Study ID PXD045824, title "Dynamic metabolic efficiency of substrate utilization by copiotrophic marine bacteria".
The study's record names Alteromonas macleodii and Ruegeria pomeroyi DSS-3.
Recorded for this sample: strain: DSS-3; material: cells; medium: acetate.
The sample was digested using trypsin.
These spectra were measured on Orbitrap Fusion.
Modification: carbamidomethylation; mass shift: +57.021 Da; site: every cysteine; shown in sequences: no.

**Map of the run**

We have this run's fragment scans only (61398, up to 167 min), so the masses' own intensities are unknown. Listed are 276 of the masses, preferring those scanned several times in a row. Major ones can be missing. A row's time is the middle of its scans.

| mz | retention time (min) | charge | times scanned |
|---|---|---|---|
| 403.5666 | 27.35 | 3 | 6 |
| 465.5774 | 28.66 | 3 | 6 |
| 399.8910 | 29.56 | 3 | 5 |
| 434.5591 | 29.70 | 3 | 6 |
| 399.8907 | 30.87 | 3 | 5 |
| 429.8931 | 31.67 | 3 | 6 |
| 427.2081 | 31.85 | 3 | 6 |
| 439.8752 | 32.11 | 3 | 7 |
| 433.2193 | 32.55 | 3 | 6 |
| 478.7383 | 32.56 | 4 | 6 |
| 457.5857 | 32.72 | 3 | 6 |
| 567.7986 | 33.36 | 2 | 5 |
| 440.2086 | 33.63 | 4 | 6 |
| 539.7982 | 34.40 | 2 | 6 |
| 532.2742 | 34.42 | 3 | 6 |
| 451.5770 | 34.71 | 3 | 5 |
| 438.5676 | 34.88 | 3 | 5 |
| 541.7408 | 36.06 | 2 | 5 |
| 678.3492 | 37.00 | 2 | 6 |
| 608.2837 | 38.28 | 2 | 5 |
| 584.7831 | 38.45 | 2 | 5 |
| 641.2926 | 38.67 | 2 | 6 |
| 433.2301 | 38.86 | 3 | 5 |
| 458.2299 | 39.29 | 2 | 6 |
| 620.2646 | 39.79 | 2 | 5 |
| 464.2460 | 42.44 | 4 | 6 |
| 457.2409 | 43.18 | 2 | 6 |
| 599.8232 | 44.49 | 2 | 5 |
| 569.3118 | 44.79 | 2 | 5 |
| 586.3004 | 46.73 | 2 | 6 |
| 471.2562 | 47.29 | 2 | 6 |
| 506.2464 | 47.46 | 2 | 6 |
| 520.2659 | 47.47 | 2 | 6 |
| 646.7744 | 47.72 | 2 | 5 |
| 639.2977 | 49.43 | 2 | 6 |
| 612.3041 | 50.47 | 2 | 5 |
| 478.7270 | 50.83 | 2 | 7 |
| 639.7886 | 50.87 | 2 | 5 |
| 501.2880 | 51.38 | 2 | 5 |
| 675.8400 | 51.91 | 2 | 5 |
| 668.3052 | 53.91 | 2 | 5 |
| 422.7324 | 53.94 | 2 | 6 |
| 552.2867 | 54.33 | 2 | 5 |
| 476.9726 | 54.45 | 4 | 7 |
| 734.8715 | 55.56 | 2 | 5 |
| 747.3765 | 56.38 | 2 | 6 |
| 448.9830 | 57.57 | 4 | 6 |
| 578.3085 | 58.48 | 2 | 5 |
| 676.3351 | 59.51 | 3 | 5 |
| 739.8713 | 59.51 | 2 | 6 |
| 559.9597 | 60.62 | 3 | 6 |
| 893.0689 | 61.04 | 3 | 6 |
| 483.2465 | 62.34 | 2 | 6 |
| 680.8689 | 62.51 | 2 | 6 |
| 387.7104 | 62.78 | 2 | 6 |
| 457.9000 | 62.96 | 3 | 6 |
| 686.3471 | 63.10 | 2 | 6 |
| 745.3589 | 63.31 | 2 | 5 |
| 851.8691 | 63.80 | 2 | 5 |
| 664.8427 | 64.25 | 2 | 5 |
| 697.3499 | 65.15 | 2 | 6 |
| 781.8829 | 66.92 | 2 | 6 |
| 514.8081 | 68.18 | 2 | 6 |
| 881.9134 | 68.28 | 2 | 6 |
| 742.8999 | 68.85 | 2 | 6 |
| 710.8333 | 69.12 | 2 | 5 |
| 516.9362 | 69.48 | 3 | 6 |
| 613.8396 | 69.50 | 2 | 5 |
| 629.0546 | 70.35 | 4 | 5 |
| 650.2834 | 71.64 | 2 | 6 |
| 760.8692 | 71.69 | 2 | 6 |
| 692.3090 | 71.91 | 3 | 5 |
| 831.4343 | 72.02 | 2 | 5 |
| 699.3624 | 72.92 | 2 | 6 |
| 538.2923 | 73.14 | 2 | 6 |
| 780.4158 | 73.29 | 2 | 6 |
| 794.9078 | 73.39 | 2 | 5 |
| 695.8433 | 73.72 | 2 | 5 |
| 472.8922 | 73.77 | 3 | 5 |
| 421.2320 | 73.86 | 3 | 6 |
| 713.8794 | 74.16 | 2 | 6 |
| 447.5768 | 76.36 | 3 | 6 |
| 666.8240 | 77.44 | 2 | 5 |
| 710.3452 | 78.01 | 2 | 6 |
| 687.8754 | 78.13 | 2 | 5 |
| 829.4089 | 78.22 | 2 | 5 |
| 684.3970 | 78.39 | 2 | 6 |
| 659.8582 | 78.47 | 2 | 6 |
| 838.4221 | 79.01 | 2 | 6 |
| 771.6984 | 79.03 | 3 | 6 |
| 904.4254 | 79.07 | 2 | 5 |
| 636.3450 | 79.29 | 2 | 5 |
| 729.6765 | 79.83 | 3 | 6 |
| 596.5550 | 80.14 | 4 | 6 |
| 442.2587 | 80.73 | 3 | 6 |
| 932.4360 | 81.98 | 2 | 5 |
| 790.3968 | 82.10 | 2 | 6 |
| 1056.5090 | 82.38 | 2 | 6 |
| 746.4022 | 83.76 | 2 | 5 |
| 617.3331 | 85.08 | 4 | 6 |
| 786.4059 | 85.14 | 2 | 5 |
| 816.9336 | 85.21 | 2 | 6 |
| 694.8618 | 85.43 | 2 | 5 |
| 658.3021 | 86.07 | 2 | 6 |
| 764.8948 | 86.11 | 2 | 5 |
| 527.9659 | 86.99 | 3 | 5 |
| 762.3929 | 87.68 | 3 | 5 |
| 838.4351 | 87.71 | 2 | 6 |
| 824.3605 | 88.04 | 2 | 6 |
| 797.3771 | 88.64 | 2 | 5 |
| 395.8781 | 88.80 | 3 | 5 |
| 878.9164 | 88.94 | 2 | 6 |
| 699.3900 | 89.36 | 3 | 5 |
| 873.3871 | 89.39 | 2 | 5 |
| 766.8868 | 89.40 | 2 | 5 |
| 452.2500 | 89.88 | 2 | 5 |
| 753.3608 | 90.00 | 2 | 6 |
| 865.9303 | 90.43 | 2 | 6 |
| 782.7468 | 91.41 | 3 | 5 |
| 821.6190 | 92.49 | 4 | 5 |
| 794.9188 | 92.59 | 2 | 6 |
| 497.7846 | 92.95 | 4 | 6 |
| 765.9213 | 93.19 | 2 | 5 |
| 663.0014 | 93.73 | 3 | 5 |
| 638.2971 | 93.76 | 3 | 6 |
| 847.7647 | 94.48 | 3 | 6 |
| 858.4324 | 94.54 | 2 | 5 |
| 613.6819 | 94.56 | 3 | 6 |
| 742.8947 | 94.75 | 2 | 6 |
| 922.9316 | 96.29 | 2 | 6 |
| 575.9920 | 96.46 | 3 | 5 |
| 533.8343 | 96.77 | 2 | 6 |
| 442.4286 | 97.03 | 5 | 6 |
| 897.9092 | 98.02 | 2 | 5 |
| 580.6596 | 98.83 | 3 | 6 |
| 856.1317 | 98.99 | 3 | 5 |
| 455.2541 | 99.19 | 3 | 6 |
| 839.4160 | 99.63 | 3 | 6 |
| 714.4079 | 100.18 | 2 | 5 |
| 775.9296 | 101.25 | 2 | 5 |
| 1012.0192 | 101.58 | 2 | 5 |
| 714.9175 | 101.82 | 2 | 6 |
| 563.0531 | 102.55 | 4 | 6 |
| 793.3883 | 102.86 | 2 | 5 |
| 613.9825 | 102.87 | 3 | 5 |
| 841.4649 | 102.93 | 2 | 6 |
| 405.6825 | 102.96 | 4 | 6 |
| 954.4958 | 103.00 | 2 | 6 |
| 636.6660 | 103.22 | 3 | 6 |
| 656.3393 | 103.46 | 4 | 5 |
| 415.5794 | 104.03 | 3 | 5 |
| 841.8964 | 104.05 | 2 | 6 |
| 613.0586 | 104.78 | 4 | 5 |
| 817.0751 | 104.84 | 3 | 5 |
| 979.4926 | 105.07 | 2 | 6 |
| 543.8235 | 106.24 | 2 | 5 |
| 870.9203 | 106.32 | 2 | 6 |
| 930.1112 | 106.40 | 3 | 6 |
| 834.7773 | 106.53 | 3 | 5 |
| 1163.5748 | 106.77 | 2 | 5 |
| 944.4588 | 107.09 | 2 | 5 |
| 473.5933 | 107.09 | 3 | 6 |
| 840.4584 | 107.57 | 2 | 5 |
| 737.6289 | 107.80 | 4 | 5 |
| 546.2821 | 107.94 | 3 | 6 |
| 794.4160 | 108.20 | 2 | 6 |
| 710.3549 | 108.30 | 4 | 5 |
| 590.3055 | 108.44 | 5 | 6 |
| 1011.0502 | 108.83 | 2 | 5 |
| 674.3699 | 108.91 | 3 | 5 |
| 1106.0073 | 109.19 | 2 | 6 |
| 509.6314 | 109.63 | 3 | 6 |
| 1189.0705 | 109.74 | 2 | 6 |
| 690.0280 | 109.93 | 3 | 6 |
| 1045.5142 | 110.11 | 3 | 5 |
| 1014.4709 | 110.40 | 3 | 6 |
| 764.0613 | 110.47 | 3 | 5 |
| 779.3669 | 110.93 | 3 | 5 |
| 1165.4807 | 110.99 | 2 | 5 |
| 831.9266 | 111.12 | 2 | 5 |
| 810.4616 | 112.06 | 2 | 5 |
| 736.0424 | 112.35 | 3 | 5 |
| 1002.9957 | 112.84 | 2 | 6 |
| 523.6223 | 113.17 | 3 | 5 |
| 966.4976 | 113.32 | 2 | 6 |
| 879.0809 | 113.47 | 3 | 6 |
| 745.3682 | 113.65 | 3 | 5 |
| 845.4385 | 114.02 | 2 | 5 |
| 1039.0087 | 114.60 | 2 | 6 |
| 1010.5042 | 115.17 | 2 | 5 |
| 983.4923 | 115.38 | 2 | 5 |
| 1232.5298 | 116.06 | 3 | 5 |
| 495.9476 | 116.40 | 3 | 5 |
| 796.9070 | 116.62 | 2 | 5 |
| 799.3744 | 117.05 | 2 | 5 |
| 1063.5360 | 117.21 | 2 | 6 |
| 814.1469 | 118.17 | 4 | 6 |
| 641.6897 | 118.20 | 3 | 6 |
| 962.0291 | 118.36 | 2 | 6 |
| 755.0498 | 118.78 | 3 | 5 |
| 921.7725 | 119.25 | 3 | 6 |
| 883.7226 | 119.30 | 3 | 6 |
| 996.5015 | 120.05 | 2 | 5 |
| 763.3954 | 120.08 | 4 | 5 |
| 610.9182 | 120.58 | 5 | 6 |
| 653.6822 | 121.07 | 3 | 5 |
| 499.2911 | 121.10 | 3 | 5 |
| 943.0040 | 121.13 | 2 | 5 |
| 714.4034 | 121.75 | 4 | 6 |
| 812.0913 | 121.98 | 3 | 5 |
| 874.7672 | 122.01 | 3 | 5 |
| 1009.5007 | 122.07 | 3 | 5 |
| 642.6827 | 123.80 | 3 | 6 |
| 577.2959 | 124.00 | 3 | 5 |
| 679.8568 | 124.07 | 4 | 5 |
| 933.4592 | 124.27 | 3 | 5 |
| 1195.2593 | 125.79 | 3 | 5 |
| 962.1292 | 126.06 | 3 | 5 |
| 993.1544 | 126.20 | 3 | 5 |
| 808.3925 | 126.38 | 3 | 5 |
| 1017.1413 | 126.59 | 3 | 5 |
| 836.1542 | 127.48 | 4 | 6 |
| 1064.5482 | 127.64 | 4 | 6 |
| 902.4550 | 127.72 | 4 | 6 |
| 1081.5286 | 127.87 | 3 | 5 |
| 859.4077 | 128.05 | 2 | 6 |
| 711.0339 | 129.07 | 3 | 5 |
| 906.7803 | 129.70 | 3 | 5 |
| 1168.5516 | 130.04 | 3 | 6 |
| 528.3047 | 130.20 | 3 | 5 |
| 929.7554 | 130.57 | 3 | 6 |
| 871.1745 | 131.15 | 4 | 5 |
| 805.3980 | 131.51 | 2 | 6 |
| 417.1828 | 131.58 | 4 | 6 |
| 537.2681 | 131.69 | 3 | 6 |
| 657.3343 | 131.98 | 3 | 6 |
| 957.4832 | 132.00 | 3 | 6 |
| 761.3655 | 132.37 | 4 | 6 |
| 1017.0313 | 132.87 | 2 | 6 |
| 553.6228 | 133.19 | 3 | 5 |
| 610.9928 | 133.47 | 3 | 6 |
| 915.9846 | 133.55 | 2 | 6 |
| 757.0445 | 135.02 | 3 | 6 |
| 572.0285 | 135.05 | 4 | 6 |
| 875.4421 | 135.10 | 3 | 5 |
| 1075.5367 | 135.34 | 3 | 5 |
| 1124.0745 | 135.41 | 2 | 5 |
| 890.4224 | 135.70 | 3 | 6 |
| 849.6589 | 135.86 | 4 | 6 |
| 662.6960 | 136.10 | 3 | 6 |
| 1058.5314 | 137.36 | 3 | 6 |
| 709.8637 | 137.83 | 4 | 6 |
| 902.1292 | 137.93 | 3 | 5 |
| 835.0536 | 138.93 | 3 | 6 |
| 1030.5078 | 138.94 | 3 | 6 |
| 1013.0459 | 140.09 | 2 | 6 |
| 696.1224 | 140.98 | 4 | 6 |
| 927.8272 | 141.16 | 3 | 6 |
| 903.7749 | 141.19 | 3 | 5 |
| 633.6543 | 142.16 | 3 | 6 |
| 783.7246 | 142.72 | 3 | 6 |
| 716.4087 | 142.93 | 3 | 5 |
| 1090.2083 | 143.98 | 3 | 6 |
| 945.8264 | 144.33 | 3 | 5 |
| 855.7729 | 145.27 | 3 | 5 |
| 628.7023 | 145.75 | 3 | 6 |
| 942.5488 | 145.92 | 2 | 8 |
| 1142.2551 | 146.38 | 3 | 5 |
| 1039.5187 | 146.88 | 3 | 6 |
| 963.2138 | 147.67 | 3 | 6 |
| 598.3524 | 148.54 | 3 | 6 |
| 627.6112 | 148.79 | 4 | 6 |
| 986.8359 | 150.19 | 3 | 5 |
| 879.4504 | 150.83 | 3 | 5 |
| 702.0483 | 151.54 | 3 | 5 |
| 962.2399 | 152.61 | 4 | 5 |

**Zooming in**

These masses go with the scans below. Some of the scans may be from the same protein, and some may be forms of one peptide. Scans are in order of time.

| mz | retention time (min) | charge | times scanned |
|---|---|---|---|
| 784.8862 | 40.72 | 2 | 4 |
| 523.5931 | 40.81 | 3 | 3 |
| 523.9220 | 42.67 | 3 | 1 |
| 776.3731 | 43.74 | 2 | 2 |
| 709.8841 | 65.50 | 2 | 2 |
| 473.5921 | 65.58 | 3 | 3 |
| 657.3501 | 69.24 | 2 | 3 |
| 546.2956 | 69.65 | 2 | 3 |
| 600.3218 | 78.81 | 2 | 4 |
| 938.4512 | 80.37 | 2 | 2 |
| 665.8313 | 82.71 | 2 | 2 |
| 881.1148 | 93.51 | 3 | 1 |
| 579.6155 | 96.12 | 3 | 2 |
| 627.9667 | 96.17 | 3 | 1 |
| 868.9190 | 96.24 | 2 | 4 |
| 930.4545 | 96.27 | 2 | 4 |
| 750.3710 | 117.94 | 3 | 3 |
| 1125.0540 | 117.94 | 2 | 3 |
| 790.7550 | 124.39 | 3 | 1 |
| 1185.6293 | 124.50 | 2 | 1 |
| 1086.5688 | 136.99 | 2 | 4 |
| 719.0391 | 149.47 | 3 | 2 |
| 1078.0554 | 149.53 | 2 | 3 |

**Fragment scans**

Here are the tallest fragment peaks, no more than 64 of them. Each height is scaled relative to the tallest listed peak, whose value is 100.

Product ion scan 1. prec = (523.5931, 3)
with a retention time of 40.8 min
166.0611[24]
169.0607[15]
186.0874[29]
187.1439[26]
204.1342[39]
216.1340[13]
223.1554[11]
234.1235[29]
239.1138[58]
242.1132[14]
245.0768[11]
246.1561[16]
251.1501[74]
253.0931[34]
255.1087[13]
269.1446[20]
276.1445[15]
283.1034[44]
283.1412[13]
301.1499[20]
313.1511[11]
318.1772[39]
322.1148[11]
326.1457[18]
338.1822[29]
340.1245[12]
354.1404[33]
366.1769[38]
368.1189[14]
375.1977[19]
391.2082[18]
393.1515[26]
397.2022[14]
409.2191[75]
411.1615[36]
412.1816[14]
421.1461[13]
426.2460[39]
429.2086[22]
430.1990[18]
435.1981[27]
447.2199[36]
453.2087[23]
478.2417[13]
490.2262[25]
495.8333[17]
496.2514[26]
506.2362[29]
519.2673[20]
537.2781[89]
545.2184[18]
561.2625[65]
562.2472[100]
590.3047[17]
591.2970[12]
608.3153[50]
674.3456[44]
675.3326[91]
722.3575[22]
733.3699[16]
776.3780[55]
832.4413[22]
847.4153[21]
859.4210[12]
Fragment matches: 204.1342 y2 +GK | 318.1772 y3 +N | 447.2199 y4 +E | 562.2472 y5 +D | 675.3326 y6 +L | 776.3780 y7 +T | 847.4153 y8 +A | 239.1138 b2 +HT | 338.1822 b3 +V | 409.2191 b4 +A | 537.2781 b5 +Q | 269.1446 b5^2 | 608.3153 b6 +A | 722.3575 b7 +N | 397.2022 b8^2 +A | 301.1499 y3-NH3 | 429.2086 y4-H2O | 545.2184 y5-NH3 | 391.2082 b4-H2O | 519.2673 b5-H2O | 590.3047 b6-H2O | 186.0874 AN internal | 245.0768 DE internal
Best candidate: HTVAQANATLDENGK
Match confidence: confident

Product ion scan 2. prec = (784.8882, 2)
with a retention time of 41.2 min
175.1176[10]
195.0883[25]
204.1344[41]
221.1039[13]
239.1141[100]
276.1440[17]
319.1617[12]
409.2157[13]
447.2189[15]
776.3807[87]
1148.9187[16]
The same neutral mass as scan 1, at another charge and at about the same time. Recurring here: scan 1's b2, b4, y2, y4 and y7.
Fragment matches: 204.1344 y2 +GK | 447.2189 y4 +EN | 776.3807 y7 +TLD | 239.1141 b2 +HT | 409.2157 b4 +VA | 221.1039 b2-H2O
Best candidate: HTVAQANATLDENGK
Match confidence: probable

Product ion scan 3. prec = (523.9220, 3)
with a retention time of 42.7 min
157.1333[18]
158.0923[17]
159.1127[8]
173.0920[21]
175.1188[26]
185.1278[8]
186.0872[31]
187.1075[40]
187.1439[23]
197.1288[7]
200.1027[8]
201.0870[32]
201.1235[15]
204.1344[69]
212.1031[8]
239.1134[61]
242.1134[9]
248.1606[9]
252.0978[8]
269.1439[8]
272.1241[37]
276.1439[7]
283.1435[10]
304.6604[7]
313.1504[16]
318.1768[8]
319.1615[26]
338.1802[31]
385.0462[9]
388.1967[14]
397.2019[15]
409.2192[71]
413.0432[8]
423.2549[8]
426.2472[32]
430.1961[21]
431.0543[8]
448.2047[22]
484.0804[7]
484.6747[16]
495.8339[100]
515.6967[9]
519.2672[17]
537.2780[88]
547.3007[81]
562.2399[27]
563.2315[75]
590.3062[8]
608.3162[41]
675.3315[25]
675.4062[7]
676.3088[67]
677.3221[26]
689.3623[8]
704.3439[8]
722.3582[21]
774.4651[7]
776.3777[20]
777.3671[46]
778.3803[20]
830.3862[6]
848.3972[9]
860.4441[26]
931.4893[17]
Compared with scan 2, the neutral mass is about 0.98 Da heavier. Recurring here: that scan's b2, b4 and y2. Moved by the same mass: that scan's y4 to 448.2047, y7 to 777.3671.
Fragment matches: 204.1344 y2 +GK | 319.1615 y3 +N[+0.9840] | 448.2047 y4 +E | 563.2315 y5 +D | 676.3088 y6 +L | 777.3671 y7 +T | 848.3972 y8 +A | 239.1134 b2 +HT | 338.1802 b3 +V | 409.2192 b4 +A | 537.2780 b5 +Q | 269.1439 b5^2 | 608.3162 b6 +A | 304.6604 b6^2 | 722.3582 b7 +N | 397.2019 b8^2 +A | 187.1075 y2-NH3 | 430.1961 y4-H2O | 830.3862 y8-H2O | 519.2672 b5-H2O | 590.3062 b6-H2O | 704.3439 b7-H2O | 388.1967 b8-H2O^2 | 158.0923 AN-CO internal | 173.0920 AT internal | 186.0872 AN internal | 200.1027 AQ internal | 201.1235 TV internal
Best candidate: HTVAQANATLDEN[+0.9840]GK
Match confidence: confident

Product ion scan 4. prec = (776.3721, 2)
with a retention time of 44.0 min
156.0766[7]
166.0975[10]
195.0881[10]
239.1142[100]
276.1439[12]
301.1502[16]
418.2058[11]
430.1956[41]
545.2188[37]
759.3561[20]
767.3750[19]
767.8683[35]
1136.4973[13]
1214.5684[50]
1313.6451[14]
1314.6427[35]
Fragment matches: 301.1502 y3 +N[-17.0265]GK | 430.1956 y4 +E | 545.2188 y5 +D | 759.3561 y7 +TL | 1214.5684 y12 | 1313.6451 y13 +V | 239.1142 b2 +HT | 767.3750 prec-H2O^2 | 767.8683 prec-NH3^2
Best candidate: HTVAQANATLDEN[-17.0265]GK
Match confidence: possible

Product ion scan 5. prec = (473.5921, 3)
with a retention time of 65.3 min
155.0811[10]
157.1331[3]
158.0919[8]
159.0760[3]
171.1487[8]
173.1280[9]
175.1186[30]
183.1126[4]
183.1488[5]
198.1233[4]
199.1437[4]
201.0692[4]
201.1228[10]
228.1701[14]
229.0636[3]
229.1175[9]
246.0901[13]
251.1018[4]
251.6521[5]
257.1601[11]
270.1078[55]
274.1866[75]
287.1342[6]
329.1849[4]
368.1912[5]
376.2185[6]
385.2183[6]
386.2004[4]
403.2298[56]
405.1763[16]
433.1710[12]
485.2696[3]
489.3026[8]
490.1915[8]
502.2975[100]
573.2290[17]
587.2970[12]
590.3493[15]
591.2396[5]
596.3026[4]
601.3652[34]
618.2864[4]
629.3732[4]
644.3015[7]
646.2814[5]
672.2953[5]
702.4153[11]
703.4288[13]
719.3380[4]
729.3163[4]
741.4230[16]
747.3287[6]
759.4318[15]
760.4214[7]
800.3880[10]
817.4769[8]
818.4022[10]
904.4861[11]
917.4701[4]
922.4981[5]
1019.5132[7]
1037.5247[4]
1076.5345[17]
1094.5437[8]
Fragment matches: 175.1186 y1 +R | 274.1866 y2 +V | 403.2298 y3 +E | 502.2975 y4 +V | 251.6521 y4^2 | 601.3652 y5 +V | 702.4153 y6 +T | 759.4318 y7 +G | 922.4981 y8 +Y | 1037.5247 y9 +D | 1094.5437 y10 +G | 596.3026 y11^2 +P | 228.1701 b2 +VK | 818.4022 b8 | 917.4701 b9 +V | 158.0919 y1-NH3 | 257.1601 y2-NH3 | 385.2183 y3-H2O | 386.2004 y3-NH3 | 485.2696 y4-NH3 | 741.4230 y7-H2O | 904.4861 y8-H2O | 1019.5132 y9-H2O | 1076.5345 y10-H2O | 587.2970 y11-H2O^2 | 183.1126 b4-NH3^2 | 800.3880 b8-H2O | 155.0811 PG internal | 159.0760 GT internal | 171.1487 VV-CO internal | 173.1280 TV-CO internal | 199.1437 VV internal | 201.1228 TV internal | 229.1175 VE internal | 270.1078 PGD internal | 433.1710 PGDY internal | 490.1915 PGDYG internal | 591.2396 PGDYGT internal
Best candidate: VKPGDYGTVVEVR
Match confidence: confident

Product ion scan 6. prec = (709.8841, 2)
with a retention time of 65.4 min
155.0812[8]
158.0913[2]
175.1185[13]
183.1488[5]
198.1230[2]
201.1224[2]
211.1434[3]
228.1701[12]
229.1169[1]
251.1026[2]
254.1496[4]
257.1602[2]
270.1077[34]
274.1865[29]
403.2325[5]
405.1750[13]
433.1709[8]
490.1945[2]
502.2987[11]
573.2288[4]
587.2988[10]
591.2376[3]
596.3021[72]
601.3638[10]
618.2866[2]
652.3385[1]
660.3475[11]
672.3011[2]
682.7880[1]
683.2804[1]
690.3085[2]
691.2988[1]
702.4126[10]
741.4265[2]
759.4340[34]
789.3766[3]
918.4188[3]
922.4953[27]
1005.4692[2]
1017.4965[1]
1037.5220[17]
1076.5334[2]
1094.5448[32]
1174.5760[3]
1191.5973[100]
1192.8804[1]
Same neutral mass as scan 5, in a different charge state and at about the same time. The peaks in common include that scan's y4, y5, y6, y7, y8, y9, y10 and y11^2.
Fragment matches: 175.1185 y1 +R | 274.1865 y2 +V | 403.2325 y3 +E | 502.2987 y4 +V | 601.3638 y5 +V | 702.4126 y6 +T | 759.4340 y7 +G | 922.4953 y8 +Y | 1037.5220 y9 +D | 1094.5448 y10 +G | 1191.5973 y11 +P | 596.3021 y11^2 | 228.1701 b2 +VK | 158.0913 y1-NH3 | 257.1602 y2-NH3 | 741.4265 y7-H2O | 1076.5334 y10-H2O | 1174.5760 y11-NH3 | 587.2988 y11-H2O^2 | 211.1434 b2-NH3 | 155.0812 PG internal | 201.1224 TV internal | 229.1169 VE internal | 270.1077 PGD internal | 433.1709 PGDY internal | 490.1945 PGDYG internal | 591.2376 PGDYGT internal
Best candidate: VKPGDYGTVVEVR
Match confidence: confident

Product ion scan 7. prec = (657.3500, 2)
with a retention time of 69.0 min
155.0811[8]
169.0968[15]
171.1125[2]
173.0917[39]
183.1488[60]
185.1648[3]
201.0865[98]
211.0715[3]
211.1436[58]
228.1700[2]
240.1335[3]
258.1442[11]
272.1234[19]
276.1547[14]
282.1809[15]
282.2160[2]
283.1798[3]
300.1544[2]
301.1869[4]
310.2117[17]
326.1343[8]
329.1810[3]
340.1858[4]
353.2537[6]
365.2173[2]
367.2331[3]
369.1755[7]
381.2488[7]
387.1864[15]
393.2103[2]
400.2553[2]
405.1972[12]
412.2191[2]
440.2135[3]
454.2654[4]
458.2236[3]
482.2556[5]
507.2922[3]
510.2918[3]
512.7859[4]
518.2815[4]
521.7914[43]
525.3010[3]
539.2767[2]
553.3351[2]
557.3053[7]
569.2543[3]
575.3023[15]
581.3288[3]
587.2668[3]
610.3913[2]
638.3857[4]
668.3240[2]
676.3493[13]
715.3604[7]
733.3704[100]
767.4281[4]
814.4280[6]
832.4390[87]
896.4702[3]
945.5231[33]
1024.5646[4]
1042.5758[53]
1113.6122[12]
Fragment matches: 276.1547 y2 +EK | 405.1972 y3 +E | 518.2815 y4 +I | 575.3023 y5 +G | 676.3493 y6 +T | 733.3704 y7 +G | 832.4390 y8 +V | 945.5231 y9 +L | 1042.5758 y10 +P | 521.7914 y10^2 | 1113.6122 y11 +A | 557.3053 y11^2 | 201.0865 b2 +AE | 272.1234 b3 +A | 369.1755 b4 +P | 482.2556 b5 +L | 581.3288 b6 +V | 258.1442 y2-H2O | 387.1864 y3-H2O | 715.3604 y7-H2O | 814.4280 y8-H2O | 1024.5646 y10-H2O | 512.7859 y10-H2O^2 | 173.0917 a2 | 454.2654 a5 | 553.3351 a6 | 169.0968 AP internal | 171.1125 GI internal | 183.1488 PL-CO internal | 211.1436 PL internal | 282.1809 APL internal | 300.1544 GIE internal | 310.2117 PLV internal | 329.1810 GTGI internal | 367.2331 PLVG internal | 381.2488 APLV internal | 525.3010 PLVGTG internal
Best candidate: AEAPLVGTGIEEK
Match confidence: confident

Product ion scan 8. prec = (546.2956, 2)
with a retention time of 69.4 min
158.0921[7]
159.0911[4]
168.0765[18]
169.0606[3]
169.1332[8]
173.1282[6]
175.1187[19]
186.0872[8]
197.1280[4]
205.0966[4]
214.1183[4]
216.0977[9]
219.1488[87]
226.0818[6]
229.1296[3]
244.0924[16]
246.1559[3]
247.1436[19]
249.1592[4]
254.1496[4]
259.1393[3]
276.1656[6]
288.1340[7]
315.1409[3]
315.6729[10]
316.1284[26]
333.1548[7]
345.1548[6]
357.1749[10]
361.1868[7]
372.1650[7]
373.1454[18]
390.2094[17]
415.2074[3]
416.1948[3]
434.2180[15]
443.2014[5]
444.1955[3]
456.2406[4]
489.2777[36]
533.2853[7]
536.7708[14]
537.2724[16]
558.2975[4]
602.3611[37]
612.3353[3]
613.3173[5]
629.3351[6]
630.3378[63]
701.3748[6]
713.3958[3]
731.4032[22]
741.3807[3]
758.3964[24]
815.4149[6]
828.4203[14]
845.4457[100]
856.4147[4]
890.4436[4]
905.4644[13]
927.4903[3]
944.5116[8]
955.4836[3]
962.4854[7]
Fragment matches: 175.1187 y1 +R | 276.1656 y2 +T | 390.2094 y3 +N | 489.2777 y4 +V | 602.3611 y5 +L | 731.4032 y6 +E | 845.4457 y7 +N | 944.5116 y8 +V | 247.1436 b2 +FV | 361.1868 b3 +N | 158.0921 y1-NH3 | 259.1393 y2-NH3 | 713.3958 y6-H2O | 828.4203 y7-NH3 | 927.4903 y8-NH3 | 219.1488 a2 | 214.1183 VN internal | 216.0977 NT internal | 226.0818 NE-H2O internal | 244.0924 NE internal | 357.1749 NEL internal
Best candidate: FVNELVNTR
Match confidence: confident
Likely interfering peptide: QGFGAPVGMAR/2 at m/z 545.78, with 186.0872 b2 | 246.1559 y2 | 333.1548 b3 | 434.2180 y4 | 533.2853 y5 | 630.3378 y6 | 701.3748 y7 | 758.3964 y8 | 905.4644 y9 | 962.4854 y10

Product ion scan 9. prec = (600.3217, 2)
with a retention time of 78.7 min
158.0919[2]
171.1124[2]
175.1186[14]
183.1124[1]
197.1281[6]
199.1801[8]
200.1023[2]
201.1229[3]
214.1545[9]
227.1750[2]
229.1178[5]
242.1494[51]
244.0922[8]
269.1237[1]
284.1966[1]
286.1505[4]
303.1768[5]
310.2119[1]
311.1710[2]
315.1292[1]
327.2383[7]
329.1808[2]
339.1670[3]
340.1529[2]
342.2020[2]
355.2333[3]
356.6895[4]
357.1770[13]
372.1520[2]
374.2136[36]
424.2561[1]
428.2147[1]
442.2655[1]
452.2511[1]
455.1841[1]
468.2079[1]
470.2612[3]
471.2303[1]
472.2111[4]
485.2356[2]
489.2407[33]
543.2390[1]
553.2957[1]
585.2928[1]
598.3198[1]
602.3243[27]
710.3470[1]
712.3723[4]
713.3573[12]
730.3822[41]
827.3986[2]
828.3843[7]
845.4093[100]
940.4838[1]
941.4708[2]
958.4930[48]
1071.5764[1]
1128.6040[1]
Fragment matches: 175.1186 y1 +R | 303.1768 y2 +Q | 374.2136 y3 +A | 489.2407 y4 +D | 602.3243 y5 +I | 730.3822 y6 +Q | 845.4093 y7 +D | 958.4930 y8 +I | 1071.5764 y9 +I | 1128.6040 y10 +G | 242.1494 b3 +AGI | 355.2333 b4 +I | 470.2612 b5 +D | 598.3198 b6 +Q | 158.0919 y1-NH3 | 286.1505 y2-NH3 | 471.2303 y4-H2O | 472.2111 y4-NH3 | 585.2928 y5-NH3 | 712.3723 y6-H2O | 713.3573 y6-NH3 | 356.6895 y6-H2O^2 | 827.3986 y7-H2O | 828.3843 y7-NH3 | 940.4838 y8-H2O | 941.4708 y8-NH3 | 452.2511 b5-H2O | 214.1545 a3 | 327.2383 a4 | 442.2655 a5 | 171.1124 GI internal | 199.1801 II-CO internal | 200.1023 AQ internal | 201.1229 ID-CO internal | 227.1750 II internal | 229.1178 ID internal | 244.0922 DQ internal | 284.1966 GII internal | 315.1292 DAQ internal | 342.2020 IID internal | 357.1770 IDQ internal | 428.2147 QIDA internal
Best candidate: AGIIDQIDAQR
Match confidence: confident

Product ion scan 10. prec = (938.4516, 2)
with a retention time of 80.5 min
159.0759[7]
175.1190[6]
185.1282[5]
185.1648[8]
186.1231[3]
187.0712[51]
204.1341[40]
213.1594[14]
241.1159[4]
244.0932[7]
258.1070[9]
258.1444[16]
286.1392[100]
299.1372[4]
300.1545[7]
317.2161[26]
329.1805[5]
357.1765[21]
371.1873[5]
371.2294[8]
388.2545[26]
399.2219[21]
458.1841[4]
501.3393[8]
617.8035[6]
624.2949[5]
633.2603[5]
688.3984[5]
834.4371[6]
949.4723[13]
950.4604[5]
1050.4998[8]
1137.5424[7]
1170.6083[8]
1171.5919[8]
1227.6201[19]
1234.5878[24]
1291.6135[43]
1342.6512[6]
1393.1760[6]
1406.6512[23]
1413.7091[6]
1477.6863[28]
Fragment matches: 204.1341 y2 +GK | 317.2161 y3 +L | 388.2545 y4 +A | 501.3393 y5 +L | 834.4371 y8 +M[+15.9949]GE | 949.4723 y9 +D | 1050.4998 y10 +T | 1137.5424 y11 +S | 1234.5878 y12 +P | 617.8035 y12^2 | 1291.6135 y13 +G | 1406.6512 y14 +D | 1477.6863 y15 +A | 187.0712 b2 +GE | 286.1392 b3 +V | 399.2219 b4 +I | 186.1231 y2-H2O | 371.2294 y4-NH3 | 1227.6201 y13-CH4SO | 1342.6512 y14-CH4SO | 624.2949 b7-H2O | 159.0759 a2 | 258.1444 a3 | 185.1282 IA internal | 185.1648 VI-CO internal | 213.1594 VI internal | 244.0932 ADG internal | 300.1545 IAD internal | 357.1765 IADG internal
Best candidate: GEVIADGPSTDM[+15.9949]GELALGK
Match confidence: confident

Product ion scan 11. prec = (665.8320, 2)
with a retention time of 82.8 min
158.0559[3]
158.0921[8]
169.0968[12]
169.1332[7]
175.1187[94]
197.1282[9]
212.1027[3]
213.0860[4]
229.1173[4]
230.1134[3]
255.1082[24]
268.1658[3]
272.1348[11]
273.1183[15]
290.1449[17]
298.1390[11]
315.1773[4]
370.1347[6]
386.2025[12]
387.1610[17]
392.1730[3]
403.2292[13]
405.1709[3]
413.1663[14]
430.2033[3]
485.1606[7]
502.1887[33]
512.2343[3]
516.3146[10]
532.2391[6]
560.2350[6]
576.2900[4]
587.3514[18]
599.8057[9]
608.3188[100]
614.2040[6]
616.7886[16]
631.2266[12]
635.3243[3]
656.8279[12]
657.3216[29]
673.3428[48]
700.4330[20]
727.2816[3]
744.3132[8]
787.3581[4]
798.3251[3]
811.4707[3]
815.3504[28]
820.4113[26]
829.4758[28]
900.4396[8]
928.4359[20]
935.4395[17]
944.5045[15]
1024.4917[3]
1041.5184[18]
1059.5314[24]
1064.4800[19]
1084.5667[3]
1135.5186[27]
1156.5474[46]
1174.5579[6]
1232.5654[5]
Fragment matches: 175.1187 y1 +R | 290.1449 y2 +D | 403.2292 y3 +L | 516.3146 y4 +I | 587.3514 y5 +A | 700.4330 y6 +L | 829.4758 y7 +E | 944.5045 y8 +D | 1059.5314 y9 +D | 608.3188 y10^2 +R | 272.1348 b2 +DR | 387.1610 b3 +D | 502.1887 b4 +D | 631.2266 b5 +E | 744.3132 b6 +L | 815.3504 b7 +A | 928.4359 b8 +I | 1041.5184 b9 +L | 1156.5474 b10 +D | 158.0921 y1-NH3 | 273.1183 y2-NH3 | 386.2025 y3-NH3 | 811.4707 y7-H2O | 599.8057 y10-NH3^2 | 255.1082 b2-NH3 | 370.1347 b3-NH3 | 485.1606 b4-NH3 | 614.2040 b5-NH3 | 727.2816 b6-NH3 | 798.3251 b7-NH3 | 1024.4917 b9-NH3 | 787.3581 a7 | 900.4396 a8 | 656.8279 prec-H2O^2 | 657.3216 prec-NH3^2 | 229.1173 LD internal
Best candidate: DRDDELAILDR
Match confidence: confident

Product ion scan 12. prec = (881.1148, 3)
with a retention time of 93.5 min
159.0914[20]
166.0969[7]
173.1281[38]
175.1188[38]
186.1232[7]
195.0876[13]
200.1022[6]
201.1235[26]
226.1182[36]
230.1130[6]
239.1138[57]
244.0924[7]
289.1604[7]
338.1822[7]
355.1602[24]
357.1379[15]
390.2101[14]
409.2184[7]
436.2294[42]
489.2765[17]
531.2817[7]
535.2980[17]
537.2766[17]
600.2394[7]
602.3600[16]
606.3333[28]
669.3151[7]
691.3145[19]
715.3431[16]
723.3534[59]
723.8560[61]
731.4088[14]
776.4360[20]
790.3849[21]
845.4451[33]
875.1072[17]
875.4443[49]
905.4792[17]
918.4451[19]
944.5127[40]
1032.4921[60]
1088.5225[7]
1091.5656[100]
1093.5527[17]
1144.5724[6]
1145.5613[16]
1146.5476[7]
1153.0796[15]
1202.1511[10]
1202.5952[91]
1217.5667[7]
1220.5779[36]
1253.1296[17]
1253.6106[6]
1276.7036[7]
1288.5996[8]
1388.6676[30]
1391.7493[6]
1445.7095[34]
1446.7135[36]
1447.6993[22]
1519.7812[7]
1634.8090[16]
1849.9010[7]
Against scan 2, the neutral mass is about 1072.56 Da heavier. Shared peaks include scan 2's b2 and b4. Moved by the same mass: that scan's y2 to 1276.7036 (y11 here), y4 to 1519.7812 (y13 here).
Fragment matches: 175.1188 y1 +R | 390.2101 y3 +NT | 489.2765 y4 +V | 602.3600 y5 +L | 731.4088 y6 +E | 845.4451 y7 +N | 944.5127 y8 +V | 1276.7036 y11 +GKF | 1519.7812 y13 +EN | 1634.8090 y14 +D | 239.1138 b2 +HT | 338.1822 b3 +V | 409.2184 b4 +A | 537.2766 b5 +Q | 875.1072 prec-H2O^3 | 875.4443 prec-NH3^3
Best candidate: HTVAQANATLDENGKFVNELVNTR
Match confidence: confident
Likely interfering peptide: SLNPQEGEEGLAVFNR/2 at m/z 880.43, with 201.1235 b2 | 289.1604 y2 | 436.2294 y3 | 535.2980 y4 | 606.3333 y5 | 669.3151 b6 | 776.4360 y7 | 905.4792 y8

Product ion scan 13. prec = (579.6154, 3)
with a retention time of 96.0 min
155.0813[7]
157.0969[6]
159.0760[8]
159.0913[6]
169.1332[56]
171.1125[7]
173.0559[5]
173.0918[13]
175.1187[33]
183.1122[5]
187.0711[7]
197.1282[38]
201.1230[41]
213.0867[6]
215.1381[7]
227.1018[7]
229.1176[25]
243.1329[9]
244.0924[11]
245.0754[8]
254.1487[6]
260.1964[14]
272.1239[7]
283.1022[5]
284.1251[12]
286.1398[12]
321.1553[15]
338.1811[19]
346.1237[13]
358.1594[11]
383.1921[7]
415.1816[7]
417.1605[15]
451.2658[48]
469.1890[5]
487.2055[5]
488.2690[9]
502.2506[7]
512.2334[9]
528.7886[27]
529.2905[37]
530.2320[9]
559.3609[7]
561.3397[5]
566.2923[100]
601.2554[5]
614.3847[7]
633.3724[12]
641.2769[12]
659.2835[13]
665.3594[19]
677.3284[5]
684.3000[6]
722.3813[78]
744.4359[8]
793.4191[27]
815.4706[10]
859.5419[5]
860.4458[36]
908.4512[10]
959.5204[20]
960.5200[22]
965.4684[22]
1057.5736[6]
Fragment matches: 175.1187 y1 +R | 338.1811 y2 +Y | 451.2658 y3 +I | 566.2923 y4 +D | 665.3594 y5 +V | 722.3813 y6 +G | 793.4191 y7 +A | 908.4512 y8 +D | 965.4684 y9 +G | 173.0918 b2 +AT | 417.1605 b4 +ED | 659.2835 b6 +LE | 321.1553 y2-NH3 | 155.0813 b2-H2O | 284.1251 b3-H2O | 512.2334 b5-H2O | 641.2769 b6-H2O | 157.0969 GV internal | 159.0760 DA-CO internal | 171.1125 LG internal | 173.0559 GD internal | 187.0711 DA internal | 201.1230 DL-CO internal | 215.1381 LE-CO internal | 229.1176 DL internal | 243.1329 LE internal | 244.0924 GDA internal | 245.0754 ED internal | 272.1239 GVD internal | 286.1398 LGD internal | 346.1237 TED internal | 358.1594 EDL internal | 415.1816 ELGD internal | 487.2055 EDLE internal
Best candidate: ATEDLELGDAGVDIYR
Match confidence: confident

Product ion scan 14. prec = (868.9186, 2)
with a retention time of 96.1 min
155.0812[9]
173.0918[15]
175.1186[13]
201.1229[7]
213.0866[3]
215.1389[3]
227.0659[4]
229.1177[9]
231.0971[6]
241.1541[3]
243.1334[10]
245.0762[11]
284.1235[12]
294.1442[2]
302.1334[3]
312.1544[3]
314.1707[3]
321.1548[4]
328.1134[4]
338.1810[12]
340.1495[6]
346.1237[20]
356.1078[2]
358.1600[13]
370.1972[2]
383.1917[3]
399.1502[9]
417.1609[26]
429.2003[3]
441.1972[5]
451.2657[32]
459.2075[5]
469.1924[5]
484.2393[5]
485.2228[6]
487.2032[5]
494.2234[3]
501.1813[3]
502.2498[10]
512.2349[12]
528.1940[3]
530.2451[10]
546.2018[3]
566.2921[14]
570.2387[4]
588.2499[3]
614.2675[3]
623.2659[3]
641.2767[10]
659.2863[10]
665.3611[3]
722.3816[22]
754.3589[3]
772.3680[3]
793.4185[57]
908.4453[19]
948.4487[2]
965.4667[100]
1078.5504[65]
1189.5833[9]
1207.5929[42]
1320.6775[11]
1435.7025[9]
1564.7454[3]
The same neutral mass as scan 13, at another charge and at about the same time. Recurring here: that scan's y2, y3, y4, y5, y6, y7, y8 and y9.
Fragment matches: 175.1186 y1 +R | 338.1810 y2 +Y | 451.2657 y3 +I | 566.2921 y4 +D | 665.3611 y5 +V | 722.3816 y6 +G | 793.4185 y7 +A | 908.4453 y8 +D | 965.4667 y9 +G | 1078.5504 y10 +L | 1207.5929 y11 +E | 1320.6775 y12 +L | 1435.7025 y13 +D | 1564.7454 y14 +E | 173.0918 b2 +AT | 302.1334 b3 +E | 417.1609 b4 +D | 530.2451 b5 +L | 659.2863 b6 +E | 772.3680 b7 +L | 321.1548 y2-NH3 | 948.4487 y9-NH3 | 1189.5833 y11-H2O | 155.0812 b2-H2O | 284.1235 b3-H2O | 399.1502 b4-H2O | 512.2349 b5-H2O | 641.2767 b6-H2O | 754.3589 b7-H2O | 502.2498 a5 | 201.1229 DL-CO internal | 213.0866 TE-H2O internal | 215.1389 LE-CO internal | 227.0659 ED-H2O internal | 229.1177 DL internal | 231.0971 TE internal | 243.1334 LE internal | 245.0762 ED internal | 328.1134 TED-H2O internal | 340.1495 EDL-H2O internal | 346.1237 TED internal | 358.1600 EDL internal | 459.2075 TEDL internal | 487.2032 EDLE internal
Best candidate: ATEDLELGDAGVDIYR
Match confidence: confident

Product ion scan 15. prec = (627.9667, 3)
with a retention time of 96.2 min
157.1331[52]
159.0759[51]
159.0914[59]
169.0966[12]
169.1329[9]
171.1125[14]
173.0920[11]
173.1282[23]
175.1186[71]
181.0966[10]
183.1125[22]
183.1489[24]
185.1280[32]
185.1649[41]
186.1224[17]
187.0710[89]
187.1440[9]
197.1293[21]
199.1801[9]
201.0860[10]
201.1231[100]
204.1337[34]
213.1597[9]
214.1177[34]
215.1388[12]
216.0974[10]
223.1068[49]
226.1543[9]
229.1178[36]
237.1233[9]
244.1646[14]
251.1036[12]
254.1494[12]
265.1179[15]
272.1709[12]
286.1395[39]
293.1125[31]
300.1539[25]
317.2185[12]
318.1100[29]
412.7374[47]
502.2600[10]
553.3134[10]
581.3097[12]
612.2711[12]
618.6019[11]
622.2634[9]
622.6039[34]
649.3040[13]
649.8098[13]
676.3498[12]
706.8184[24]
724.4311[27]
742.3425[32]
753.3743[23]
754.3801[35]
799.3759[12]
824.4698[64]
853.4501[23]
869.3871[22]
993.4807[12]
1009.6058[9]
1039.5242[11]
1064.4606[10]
Fragment matches: 204.1337 y2 +GK | 317.2185 y3 +L | 649.3040 y13^2 | 706.8184 y14^2 +D | 742.3425 y15^2 +A | 187.0710 b2 +GE | 286.1395 b3 +V | 1064.4606 b11 | 186.1224 y2-H2O | 159.0759 a2 | 300.1539 IAD internal | 318.1100 MGE internal | 649.8098 y13^2 M+1
Best candidate: GEVIADGPSTDMGELALGK and a sodium ion in place of a proton (+21.982 Da), position not fixed by the fragments
Match confidence: possible

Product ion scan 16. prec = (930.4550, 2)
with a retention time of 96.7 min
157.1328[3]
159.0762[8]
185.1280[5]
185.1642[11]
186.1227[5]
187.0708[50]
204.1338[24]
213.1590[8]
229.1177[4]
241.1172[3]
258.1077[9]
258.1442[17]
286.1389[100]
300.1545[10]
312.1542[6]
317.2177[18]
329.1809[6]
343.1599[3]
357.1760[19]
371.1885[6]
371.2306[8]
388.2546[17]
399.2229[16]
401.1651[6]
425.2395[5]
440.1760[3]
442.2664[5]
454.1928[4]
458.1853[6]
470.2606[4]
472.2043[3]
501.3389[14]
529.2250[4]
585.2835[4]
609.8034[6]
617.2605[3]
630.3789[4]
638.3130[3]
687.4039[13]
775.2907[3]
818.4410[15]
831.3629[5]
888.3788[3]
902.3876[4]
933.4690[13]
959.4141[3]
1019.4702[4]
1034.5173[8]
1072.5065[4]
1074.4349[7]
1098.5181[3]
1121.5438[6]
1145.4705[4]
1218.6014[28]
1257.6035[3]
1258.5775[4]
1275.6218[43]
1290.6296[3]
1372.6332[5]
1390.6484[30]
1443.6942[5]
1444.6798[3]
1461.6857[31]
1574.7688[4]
Against scan 10, the neutral mass is about 15.99 Da lighter. The peaks in common include that scan's b2, b3, b4, y2, y3, y4 and y5. Shifted by that mass: that scan's y8 to 818.4410, y9 to 933.4690, y10 to 1034.5173, y11 to 1121.5438, y12 to 1218.6014.
Fragment matches: 204.1338 y2 +GK | 317.2177 y3 +L | 388.2546 y4 +A | 501.3389 y5 +L | 630.3789 y6 +E | 687.4039 y7 +G | 818.4410 y8 +M | 933.4690 y9 +D | 1034.5173 y10 +T | 1121.5438 y11 +S | 1218.6014 y12 +P | 609.8034 y12^2 | 1275.6218 y13 +G | 638.3130 y13^2 | 1390.6484 y14 +D | 1461.6857 y15 +A | 1574.7688 y16 +I | 187.0708 b2 +GE | 286.1389 b3 +V | 399.2229 b4 +I | 470.2606 b5 +A | 585.2835 b6 +D | 186.1227 y2-H2O | 371.2306 y4-NH3 | 1257.6035 y13-H2O | 1372.6332 y14-H2O | 159.0762 a2 | 258.1442 a3 | 442.2664 a5 | 157.1328 IA-CO internal | 185.1280 IA internal | 185.1642 VI-CO internal | 213.1590 VI internal | 229.1177 EV internal | 300.1545 IAD internal | 343.1599 GPST internal | 357.1760 IADG internal | 371.1885 GELA internal | 401.1651 PSTD internal
Best candidate: GEVIADGPSTDMGELALGK
Match confidence: confident

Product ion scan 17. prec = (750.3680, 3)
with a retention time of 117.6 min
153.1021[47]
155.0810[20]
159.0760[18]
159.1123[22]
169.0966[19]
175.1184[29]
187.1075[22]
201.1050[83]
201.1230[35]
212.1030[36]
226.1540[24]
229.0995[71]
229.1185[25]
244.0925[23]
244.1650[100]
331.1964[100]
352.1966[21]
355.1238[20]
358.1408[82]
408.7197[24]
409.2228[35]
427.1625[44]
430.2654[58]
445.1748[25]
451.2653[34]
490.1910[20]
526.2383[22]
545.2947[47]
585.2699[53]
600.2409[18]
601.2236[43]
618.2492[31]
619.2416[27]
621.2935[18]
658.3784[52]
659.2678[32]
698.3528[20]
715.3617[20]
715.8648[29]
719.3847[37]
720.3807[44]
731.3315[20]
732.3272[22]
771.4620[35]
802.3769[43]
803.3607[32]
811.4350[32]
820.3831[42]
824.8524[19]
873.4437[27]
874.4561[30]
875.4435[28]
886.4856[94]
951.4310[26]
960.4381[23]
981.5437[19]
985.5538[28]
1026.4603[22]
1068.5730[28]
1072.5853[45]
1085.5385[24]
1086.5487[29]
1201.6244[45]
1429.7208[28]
Fragment matches: 244.1650 y2 +PK | 331.1964 y3 +S | 430.2654 y4 +V | 545.2947 y5 +D | 658.3784 y6 +I | 771.4620 y7 +L | 886.4856 y8 +D | 985.5538 y9 +V | 1072.5853 y10 +S | 1201.6244 y11 +E | 1429.7208 y13 +PM | 715.3617 y13^2 | 820.3831 b8 | 226.1540 y2-H2O | 355.1238 b4-NH3 | 618.2492 b6-H2O | 731.3315 b7-H2O | 802.3769 b8-H2O | 803.3607 b8-NH3 | 244.0925 AGD internal | 358.1408 PME internal | 445.1748 PMES internal | 659.2678 PMESVD internal | 715.8648 y13^2 M+1
Best candidate: QAGDYTLAPMESVDLIDVSPK
Match confidence: confident

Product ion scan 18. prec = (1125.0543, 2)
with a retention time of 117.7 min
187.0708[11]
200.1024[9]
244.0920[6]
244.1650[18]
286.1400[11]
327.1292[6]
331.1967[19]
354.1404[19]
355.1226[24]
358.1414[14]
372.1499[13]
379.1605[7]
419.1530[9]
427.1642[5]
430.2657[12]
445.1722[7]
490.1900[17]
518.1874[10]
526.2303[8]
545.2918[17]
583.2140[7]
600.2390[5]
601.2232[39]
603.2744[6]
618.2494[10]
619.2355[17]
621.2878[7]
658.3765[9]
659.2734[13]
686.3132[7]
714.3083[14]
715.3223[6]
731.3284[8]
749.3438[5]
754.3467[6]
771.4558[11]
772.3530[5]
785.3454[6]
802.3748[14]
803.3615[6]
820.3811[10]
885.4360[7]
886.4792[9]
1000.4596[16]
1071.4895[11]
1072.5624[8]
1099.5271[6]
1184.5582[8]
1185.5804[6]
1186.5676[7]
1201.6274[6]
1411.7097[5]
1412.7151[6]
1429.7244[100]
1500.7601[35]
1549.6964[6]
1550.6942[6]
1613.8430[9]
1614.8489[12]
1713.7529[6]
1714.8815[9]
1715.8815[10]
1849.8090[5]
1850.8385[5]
Same neutral mass as scan 17, at another charge and at about the same time. Recurring here: that scan's y3, y4, y5, y6, y7, y8, y11 and y13.
Fragment matches: 244.1650 y2 +PK | 331.1967 y3 +S | 430.2657 y4 +V | 545.2918 y5 +D | 658.3765 y6 +I | 771.4558 y7 +L | 886.4792 y8 +D | 1201.6274 y11 +ESV | 1429.7244 y13 +PM | 1500.7601 y14 +A | 1613.8430 y15 +L | 1714.8815 y16 +T | 200.1024 b2 +QA | 372.1499 b4 +GD | 749.3438 b7 +YTL | 820.3811 b8 +A | 1411.7097 y13-H2O | 354.1404 b4-H2O | 355.1226 b4-NH3 | 518.1874 b5-NH3 | 618.2494 b6-H2O | 619.2355 b6-NH3 | 731.3284 b7-H2O | 802.3748 b8-H2O | 803.3615 b8-NH3 | 244.0920 AGD internal | 358.1414 PME internal | 445.1722 PMES internal | 659.2734 PMESVD internal | 1412.7151 y13-H2O M+1 | 1614.8489 y15 M+1 | 1715.8815 y16 M+1
Best candidate: QAGDYTLAPMESVDLIDVSPK
Match confidence: confident

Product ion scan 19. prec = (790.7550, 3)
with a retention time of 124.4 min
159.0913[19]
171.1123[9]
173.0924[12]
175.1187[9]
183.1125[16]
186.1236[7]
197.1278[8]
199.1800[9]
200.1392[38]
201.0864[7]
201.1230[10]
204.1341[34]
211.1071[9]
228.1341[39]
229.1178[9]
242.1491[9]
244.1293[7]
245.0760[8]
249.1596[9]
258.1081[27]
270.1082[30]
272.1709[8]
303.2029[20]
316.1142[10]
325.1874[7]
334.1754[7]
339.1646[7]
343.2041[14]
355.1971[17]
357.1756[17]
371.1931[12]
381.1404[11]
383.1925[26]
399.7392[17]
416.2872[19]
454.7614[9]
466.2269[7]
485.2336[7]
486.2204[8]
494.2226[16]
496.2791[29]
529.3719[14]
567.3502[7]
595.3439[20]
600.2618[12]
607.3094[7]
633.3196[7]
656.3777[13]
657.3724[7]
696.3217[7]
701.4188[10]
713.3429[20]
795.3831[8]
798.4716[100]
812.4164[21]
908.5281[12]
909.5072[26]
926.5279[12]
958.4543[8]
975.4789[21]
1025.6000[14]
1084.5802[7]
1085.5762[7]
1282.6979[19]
Fragment matches: 204.1341 y2 +GK | 303.2029 y3 +V | 416.2872 y4 +L | 529.3719 y5 +I | 701.4188 y7 +GD | 798.4716 y8 +P | 399.7392 y8^2 | 926.5279 y9 +Q | 1025.6000 y10 +V | 1282.6979 y13 +GAE | 228.1341 b2 +NL | 600.2618 b6 | 713.3429 b7 +I | 812.4164 b8 +V | 975.4789 b9 +Y | 186.1236 y2-H2O | 908.5281 y9-H2O | 909.5072 y9-NH3 | 454.7614 y9-H2O^2 | 211.1071 b2-NH3 | 696.3217 b7-NH3 | 795.3831 b8-NH3 | 958.4543 b9-NH3 | 200.1392 a2 | 171.1123 GI internal | 173.0924 EA-CO internal | 201.0864 EA internal | 201.1230 LD-CO internal | 229.1178 LD internal | 242.1491 AGI internal | 245.0760 DE internal | 258.1081 EAG internal | 270.1082 PGD internal | 316.1142 DEA internal | 325.1874 VQP internal | 334.1754 YIG internal | 339.1646 EVQ-H2O internal | 357.1756 EVQ internal | 371.1931 EAGI internal | 383.1925 PGDI internal | 496.2791 PGDIL internal | 595.3439 PGDILV internal
Best candidate: NLDEAGIVYIGAEVQPGDILVGK
Match confidence: confident

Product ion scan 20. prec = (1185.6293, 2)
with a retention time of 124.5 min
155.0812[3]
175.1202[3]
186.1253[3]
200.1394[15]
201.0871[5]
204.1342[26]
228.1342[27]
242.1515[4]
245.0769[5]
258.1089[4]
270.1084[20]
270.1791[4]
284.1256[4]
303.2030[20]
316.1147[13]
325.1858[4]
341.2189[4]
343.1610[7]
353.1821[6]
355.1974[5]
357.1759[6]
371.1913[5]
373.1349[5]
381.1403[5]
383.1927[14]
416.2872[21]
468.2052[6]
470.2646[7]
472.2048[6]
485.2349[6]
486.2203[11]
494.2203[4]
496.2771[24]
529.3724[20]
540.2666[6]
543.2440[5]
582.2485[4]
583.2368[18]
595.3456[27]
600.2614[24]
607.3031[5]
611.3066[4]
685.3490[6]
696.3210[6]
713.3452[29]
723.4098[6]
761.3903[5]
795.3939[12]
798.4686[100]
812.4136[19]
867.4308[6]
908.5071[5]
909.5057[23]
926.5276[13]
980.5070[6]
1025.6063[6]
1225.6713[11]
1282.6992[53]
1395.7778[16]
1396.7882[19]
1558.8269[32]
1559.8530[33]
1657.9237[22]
Same neutral mass as scan 19, in a different charge state and at about the same time. Recurring here: scan 19's y2, y3, y4, y5, y8, y9, y10 and y13.
Fragment matches: 204.1342 y2 +GK | 303.2030 y3 +V | 416.2872 y4 +L | 529.3724 y5 +I | 798.4686 y8 +PGD | 926.5276 y9 +Q | 1025.6063 y10 +V | 1225.6713 y12 +AE | 1282.6992 y13 +G | 1395.7778 y14 +I | 1558.8269 y15 +Y | 1657.9237 y16 +V | 228.1342 b2 +NL | 343.1610 b3 +D | 472.2048 b4 +E | 543.2440 b5 +A | 600.2614 b6 +G | 713.3452 b7 +I | 812.4136 b8 +V | 186.1253 y2-H2O | 908.5071 y9-H2O | 909.5057 y9-NH3 | 582.2485 b6-H2O | 583.2368 b6-NH3 | 696.3210 b7-NH3 | 795.3939 b8-NH3 | 200.1394 a2 | 685.3490 a7 | 155.0812 PG internal | 201.0871 EA internal | 242.1515 AGI internal | 245.0769 DE internal | 258.1089 EAG internal | 270.1084 PGD internal | 270.1791 GIV internal | 316.1147 DEA internal | 325.1858 VQP internal | 341.2189 AGIV internal | 357.1759 EVQ internal | 371.1913 EAGI internal | 373.1349 DEAG internal | 383.1927 PGDI internal | 496.2771 PGDIL internal | 595.3456 PGDILV internal | 1396.7882 y14 M+1
Best candidate: NLDEAGIVYIGAEVQPGDILVGK
Match confidence: confident

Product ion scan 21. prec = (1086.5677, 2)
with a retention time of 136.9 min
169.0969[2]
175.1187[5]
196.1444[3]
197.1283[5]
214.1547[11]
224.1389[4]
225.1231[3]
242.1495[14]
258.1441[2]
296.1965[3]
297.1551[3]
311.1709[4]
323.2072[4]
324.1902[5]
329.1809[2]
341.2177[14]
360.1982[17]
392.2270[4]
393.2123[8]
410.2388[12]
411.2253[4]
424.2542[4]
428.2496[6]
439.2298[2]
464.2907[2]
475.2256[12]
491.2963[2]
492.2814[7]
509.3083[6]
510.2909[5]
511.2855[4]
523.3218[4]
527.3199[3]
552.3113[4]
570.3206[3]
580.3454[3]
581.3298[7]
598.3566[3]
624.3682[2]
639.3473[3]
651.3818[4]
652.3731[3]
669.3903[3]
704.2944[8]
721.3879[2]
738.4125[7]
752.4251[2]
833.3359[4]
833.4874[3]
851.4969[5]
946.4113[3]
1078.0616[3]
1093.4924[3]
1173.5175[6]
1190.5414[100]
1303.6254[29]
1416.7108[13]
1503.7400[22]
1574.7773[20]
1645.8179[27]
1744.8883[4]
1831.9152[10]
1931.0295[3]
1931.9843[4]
Fragment matches: 175.1187 y1 +R | 360.1982 y3 +AN | 475.2256 y4 +D | 704.2944 y6 +ND | 833.3359 y7 +E | 1093.4924 y9 +FL | 1190.5414 y10 +P | 1303.6254 y11 +I | 1416.7108 y12 +L | 1503.7400 y13 +S | 1574.7773 y14 +A | 1645.8179 y15 +A | 1744.8883 y16 +V | 1831.9152 y17 +S | 242.1495 b2 +QL | 341.2177 b3 +V | 428.2496 b4 +S | 527.3199 b5 +V | 598.3566 b6 +A | 669.3903 b7 +A | 1173.5175 y10-NH3 | 224.1389 b2-H2O | 225.1231 b2-NH3 | 323.2072 b3-H2O | 324.1902 b3-NH3 | 410.2388 b4-H2O | 411.2253 b4-NH3 | 509.3083 b5-H2O | 510.2909 b5-NH3 | 580.3454 b6-H2O | 581.3298 b6-NH3 | 651.3818 b7-H2O | 738.4125 b8-H2O | 851.4969 b9-H2O | 214.1547 a2 | 1078.0616 prec-NH3^2 | 258.1441 SVA internal | 329.1809 SVAA internal
Best candidate: QLVSVAASLIPFLENDDANR
Match confidence: confident

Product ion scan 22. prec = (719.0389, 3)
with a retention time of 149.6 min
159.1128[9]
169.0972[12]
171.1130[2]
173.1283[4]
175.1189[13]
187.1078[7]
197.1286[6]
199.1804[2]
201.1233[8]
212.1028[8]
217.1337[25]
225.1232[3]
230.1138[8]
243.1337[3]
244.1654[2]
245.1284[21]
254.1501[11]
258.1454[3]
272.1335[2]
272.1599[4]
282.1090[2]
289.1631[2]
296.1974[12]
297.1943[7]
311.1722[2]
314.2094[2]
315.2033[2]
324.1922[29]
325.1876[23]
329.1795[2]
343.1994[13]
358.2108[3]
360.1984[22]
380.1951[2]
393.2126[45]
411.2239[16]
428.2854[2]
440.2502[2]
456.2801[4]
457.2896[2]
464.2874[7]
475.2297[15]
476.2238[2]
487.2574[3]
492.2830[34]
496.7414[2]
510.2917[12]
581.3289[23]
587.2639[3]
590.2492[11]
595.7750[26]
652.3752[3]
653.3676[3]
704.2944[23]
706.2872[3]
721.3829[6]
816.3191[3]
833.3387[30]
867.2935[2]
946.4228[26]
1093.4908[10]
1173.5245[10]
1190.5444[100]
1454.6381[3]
Against scan 21, this peptide measures about 17.03 Da lighter. Shared peaks include scan 21's y1, y3, y4, y6, y7, y9 and y10. Moved by the same mass: that scan's b2 to 225.1232, b3 to 324.1922, b4 to 411.2239, b5 to 510.2917, b6 to 581.3289.
Fragment matches: 175.1189 y1 +R | 289.1631 y2 +N | 360.1984 y3 +A | 475.2297 y4 +D | 590.2492 y5 +D | 704.2944 y6 +N | 833.3387 y7 +E | 946.4228 y8 +L | 1093.4908 y9 +F | 1190.5444 y10 +P | 595.7750 y10^2 | 225.1232 b2 +[-17.0265]-QL | 324.1922 b3 +V | 411.2239 b4 +S | 510.2917 b5 +V | 581.3289 b6 +A | 272.1335 y2-NH3 | 816.3191 y7-NH3 | 1173.5245 y10-NH3 | 587.2639 y10-NH3^2 | 393.2126 b4-H2O | 492.2830 b5-H2O | 721.3829 b8-H2O | 197.1286 a2 | 296.1974 a3 | 159.1128 VS-CO internal | 169.0972 VS-H2O internal | 171.1130 VA internal | 173.1283 SL-CO internal | 187.1078 VS internal | 201.1233 SL internal | 212.1028 AAS-H2O internal | 217.1337 PF-CO internal | 230.1138 AAS internal | 243.1337 LE internal | 245.1284 PF internal | 254.1501 ASL-H2O internal | 258.1454 SVA internal | 272.1599 ASL internal | 314.2094 SLI internal | 329.1795 SVAA internal | 343.1994 AASL internal | 358.2108 IPF internal | 487.2574 PFLE internal
Best candidate: [-17.0265]-QLVSVAASLIPFLENDDANR
Match confidence: confident

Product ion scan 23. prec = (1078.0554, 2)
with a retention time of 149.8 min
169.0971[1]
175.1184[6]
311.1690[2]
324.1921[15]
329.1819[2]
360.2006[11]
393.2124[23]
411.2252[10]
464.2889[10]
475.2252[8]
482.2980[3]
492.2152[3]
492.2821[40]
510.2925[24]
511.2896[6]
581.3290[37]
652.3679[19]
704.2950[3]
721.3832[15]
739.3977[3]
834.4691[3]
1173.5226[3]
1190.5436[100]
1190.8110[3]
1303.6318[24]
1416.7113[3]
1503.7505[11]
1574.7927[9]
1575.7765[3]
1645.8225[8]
The same neutral mass as scan 22, at another charge and at about the same time. Recurring here: that scan's b4, b5, b6, y1, y3, y4, y6 and y10.
Fragment matches: 175.1184 y1 +R | 360.2006 y3 +AN | 475.2252 y4 +D | 704.2950 y6 +ND | 1190.5436 y10 | 1303.6318 y11 +I | 1416.7113 y12 +L | 1503.7505 y13 +S | 1574.7927 y14 +A | 1645.8225 y15 +A | 324.1921 b3 +[-17.0265]-QLV | 411.2252 b4 +S | 510.2925 b5 +V | 581.3290 b6 +A | 652.3679 b7 +A | 739.3977 b8 +S | 1173.5226 y10-NH3 | 393.2124 b4-H2O | 492.2821 b5-H2O | 721.3832 b8-H2O | 834.4691 b9-H2O | 482.2980 a5 | 329.1819 SVAA internal
Best candidate: [-17.0265]-QLVSVAASLIPFLENDDANR
Match confidence: confident

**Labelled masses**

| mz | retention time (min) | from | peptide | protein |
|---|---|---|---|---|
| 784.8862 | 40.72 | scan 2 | HTVAQANATLDENGK | rpoB |
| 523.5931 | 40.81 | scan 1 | HTVAQANATLDENGK | rpoB |
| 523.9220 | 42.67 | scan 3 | HTVAQANATLDEN[+0.9840]GK | rpoB |
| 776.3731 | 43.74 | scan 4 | HTVAQANATLDEN[-17.0265]GK (only a guess) | rpoB, if the peptide is right |
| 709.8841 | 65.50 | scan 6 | VKPGDYGTVVEVR | rpoB |
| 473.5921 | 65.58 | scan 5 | VKPGDYGTVVEVR | rpoB |
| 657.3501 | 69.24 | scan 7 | AEAPLVGTGIEEK | rpoB |
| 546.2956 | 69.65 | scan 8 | FVNELVNTR | rpoB |
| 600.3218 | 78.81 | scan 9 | AGIIDQIDAQR | rpoB |
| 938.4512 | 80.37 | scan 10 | GEVIADGPSTDM[+15.9949]GELALGK | rpoB |
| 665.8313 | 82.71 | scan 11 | DRDDELAILDR | rpoB |
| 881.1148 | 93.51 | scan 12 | HTVAQANATLDENGKFVNELVNTR | rpoB |
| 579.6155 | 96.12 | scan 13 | ATEDLELGDAGVDIYR | rpoB |
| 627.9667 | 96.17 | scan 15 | GEVIADGPSTDMGELALGK + a sodium ion in place of a proton (+21.982 Da) (site open) (only a guess) | rpoB, if the peptide is right |
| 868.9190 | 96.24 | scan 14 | ATEDLELGDAGVDIYR | rpoB |
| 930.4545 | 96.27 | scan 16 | GEVIADGPSTDMGELALGK | rpoB |
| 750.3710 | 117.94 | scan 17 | QAGDYTLAPMESVDLIDVSPK | rpoB |
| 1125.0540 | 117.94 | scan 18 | QAGDYTLAPMESVDLIDVSPK | rpoB |
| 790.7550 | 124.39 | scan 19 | NLDEAGIVYIGAEVQPGDILVGK | rpoB |
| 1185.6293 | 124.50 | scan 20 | NLDEAGIVYIGAEVQPGDILVGK | rpoB |
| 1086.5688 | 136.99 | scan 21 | QLVSVAASLIPFLENDDANR | rpoB |
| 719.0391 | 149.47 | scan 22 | [-17.0265]-QLVSVAASLIPFLENDDANR | rpoB |
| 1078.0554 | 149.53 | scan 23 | [-17.0265]-QLVSVAASLIPFLENDDANR | rpoB |

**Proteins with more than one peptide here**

- Scans 1, 2, 3, 5, 6, 7, 8, 9, 10, 11, 12, 13, 14, 16, 17, 18, 19, 20, 21, 22 and 23: 12 peptides of DNA-directed RNA polymerase subunit beta (rpoB, Q5LMQ5). These scans cover residues 634-698, 715-727, 741-751, 756-771, 799-817, 883-905, 939-951 and 978-988 of its 1378 residues. Scans 4 and 15 may belong here too.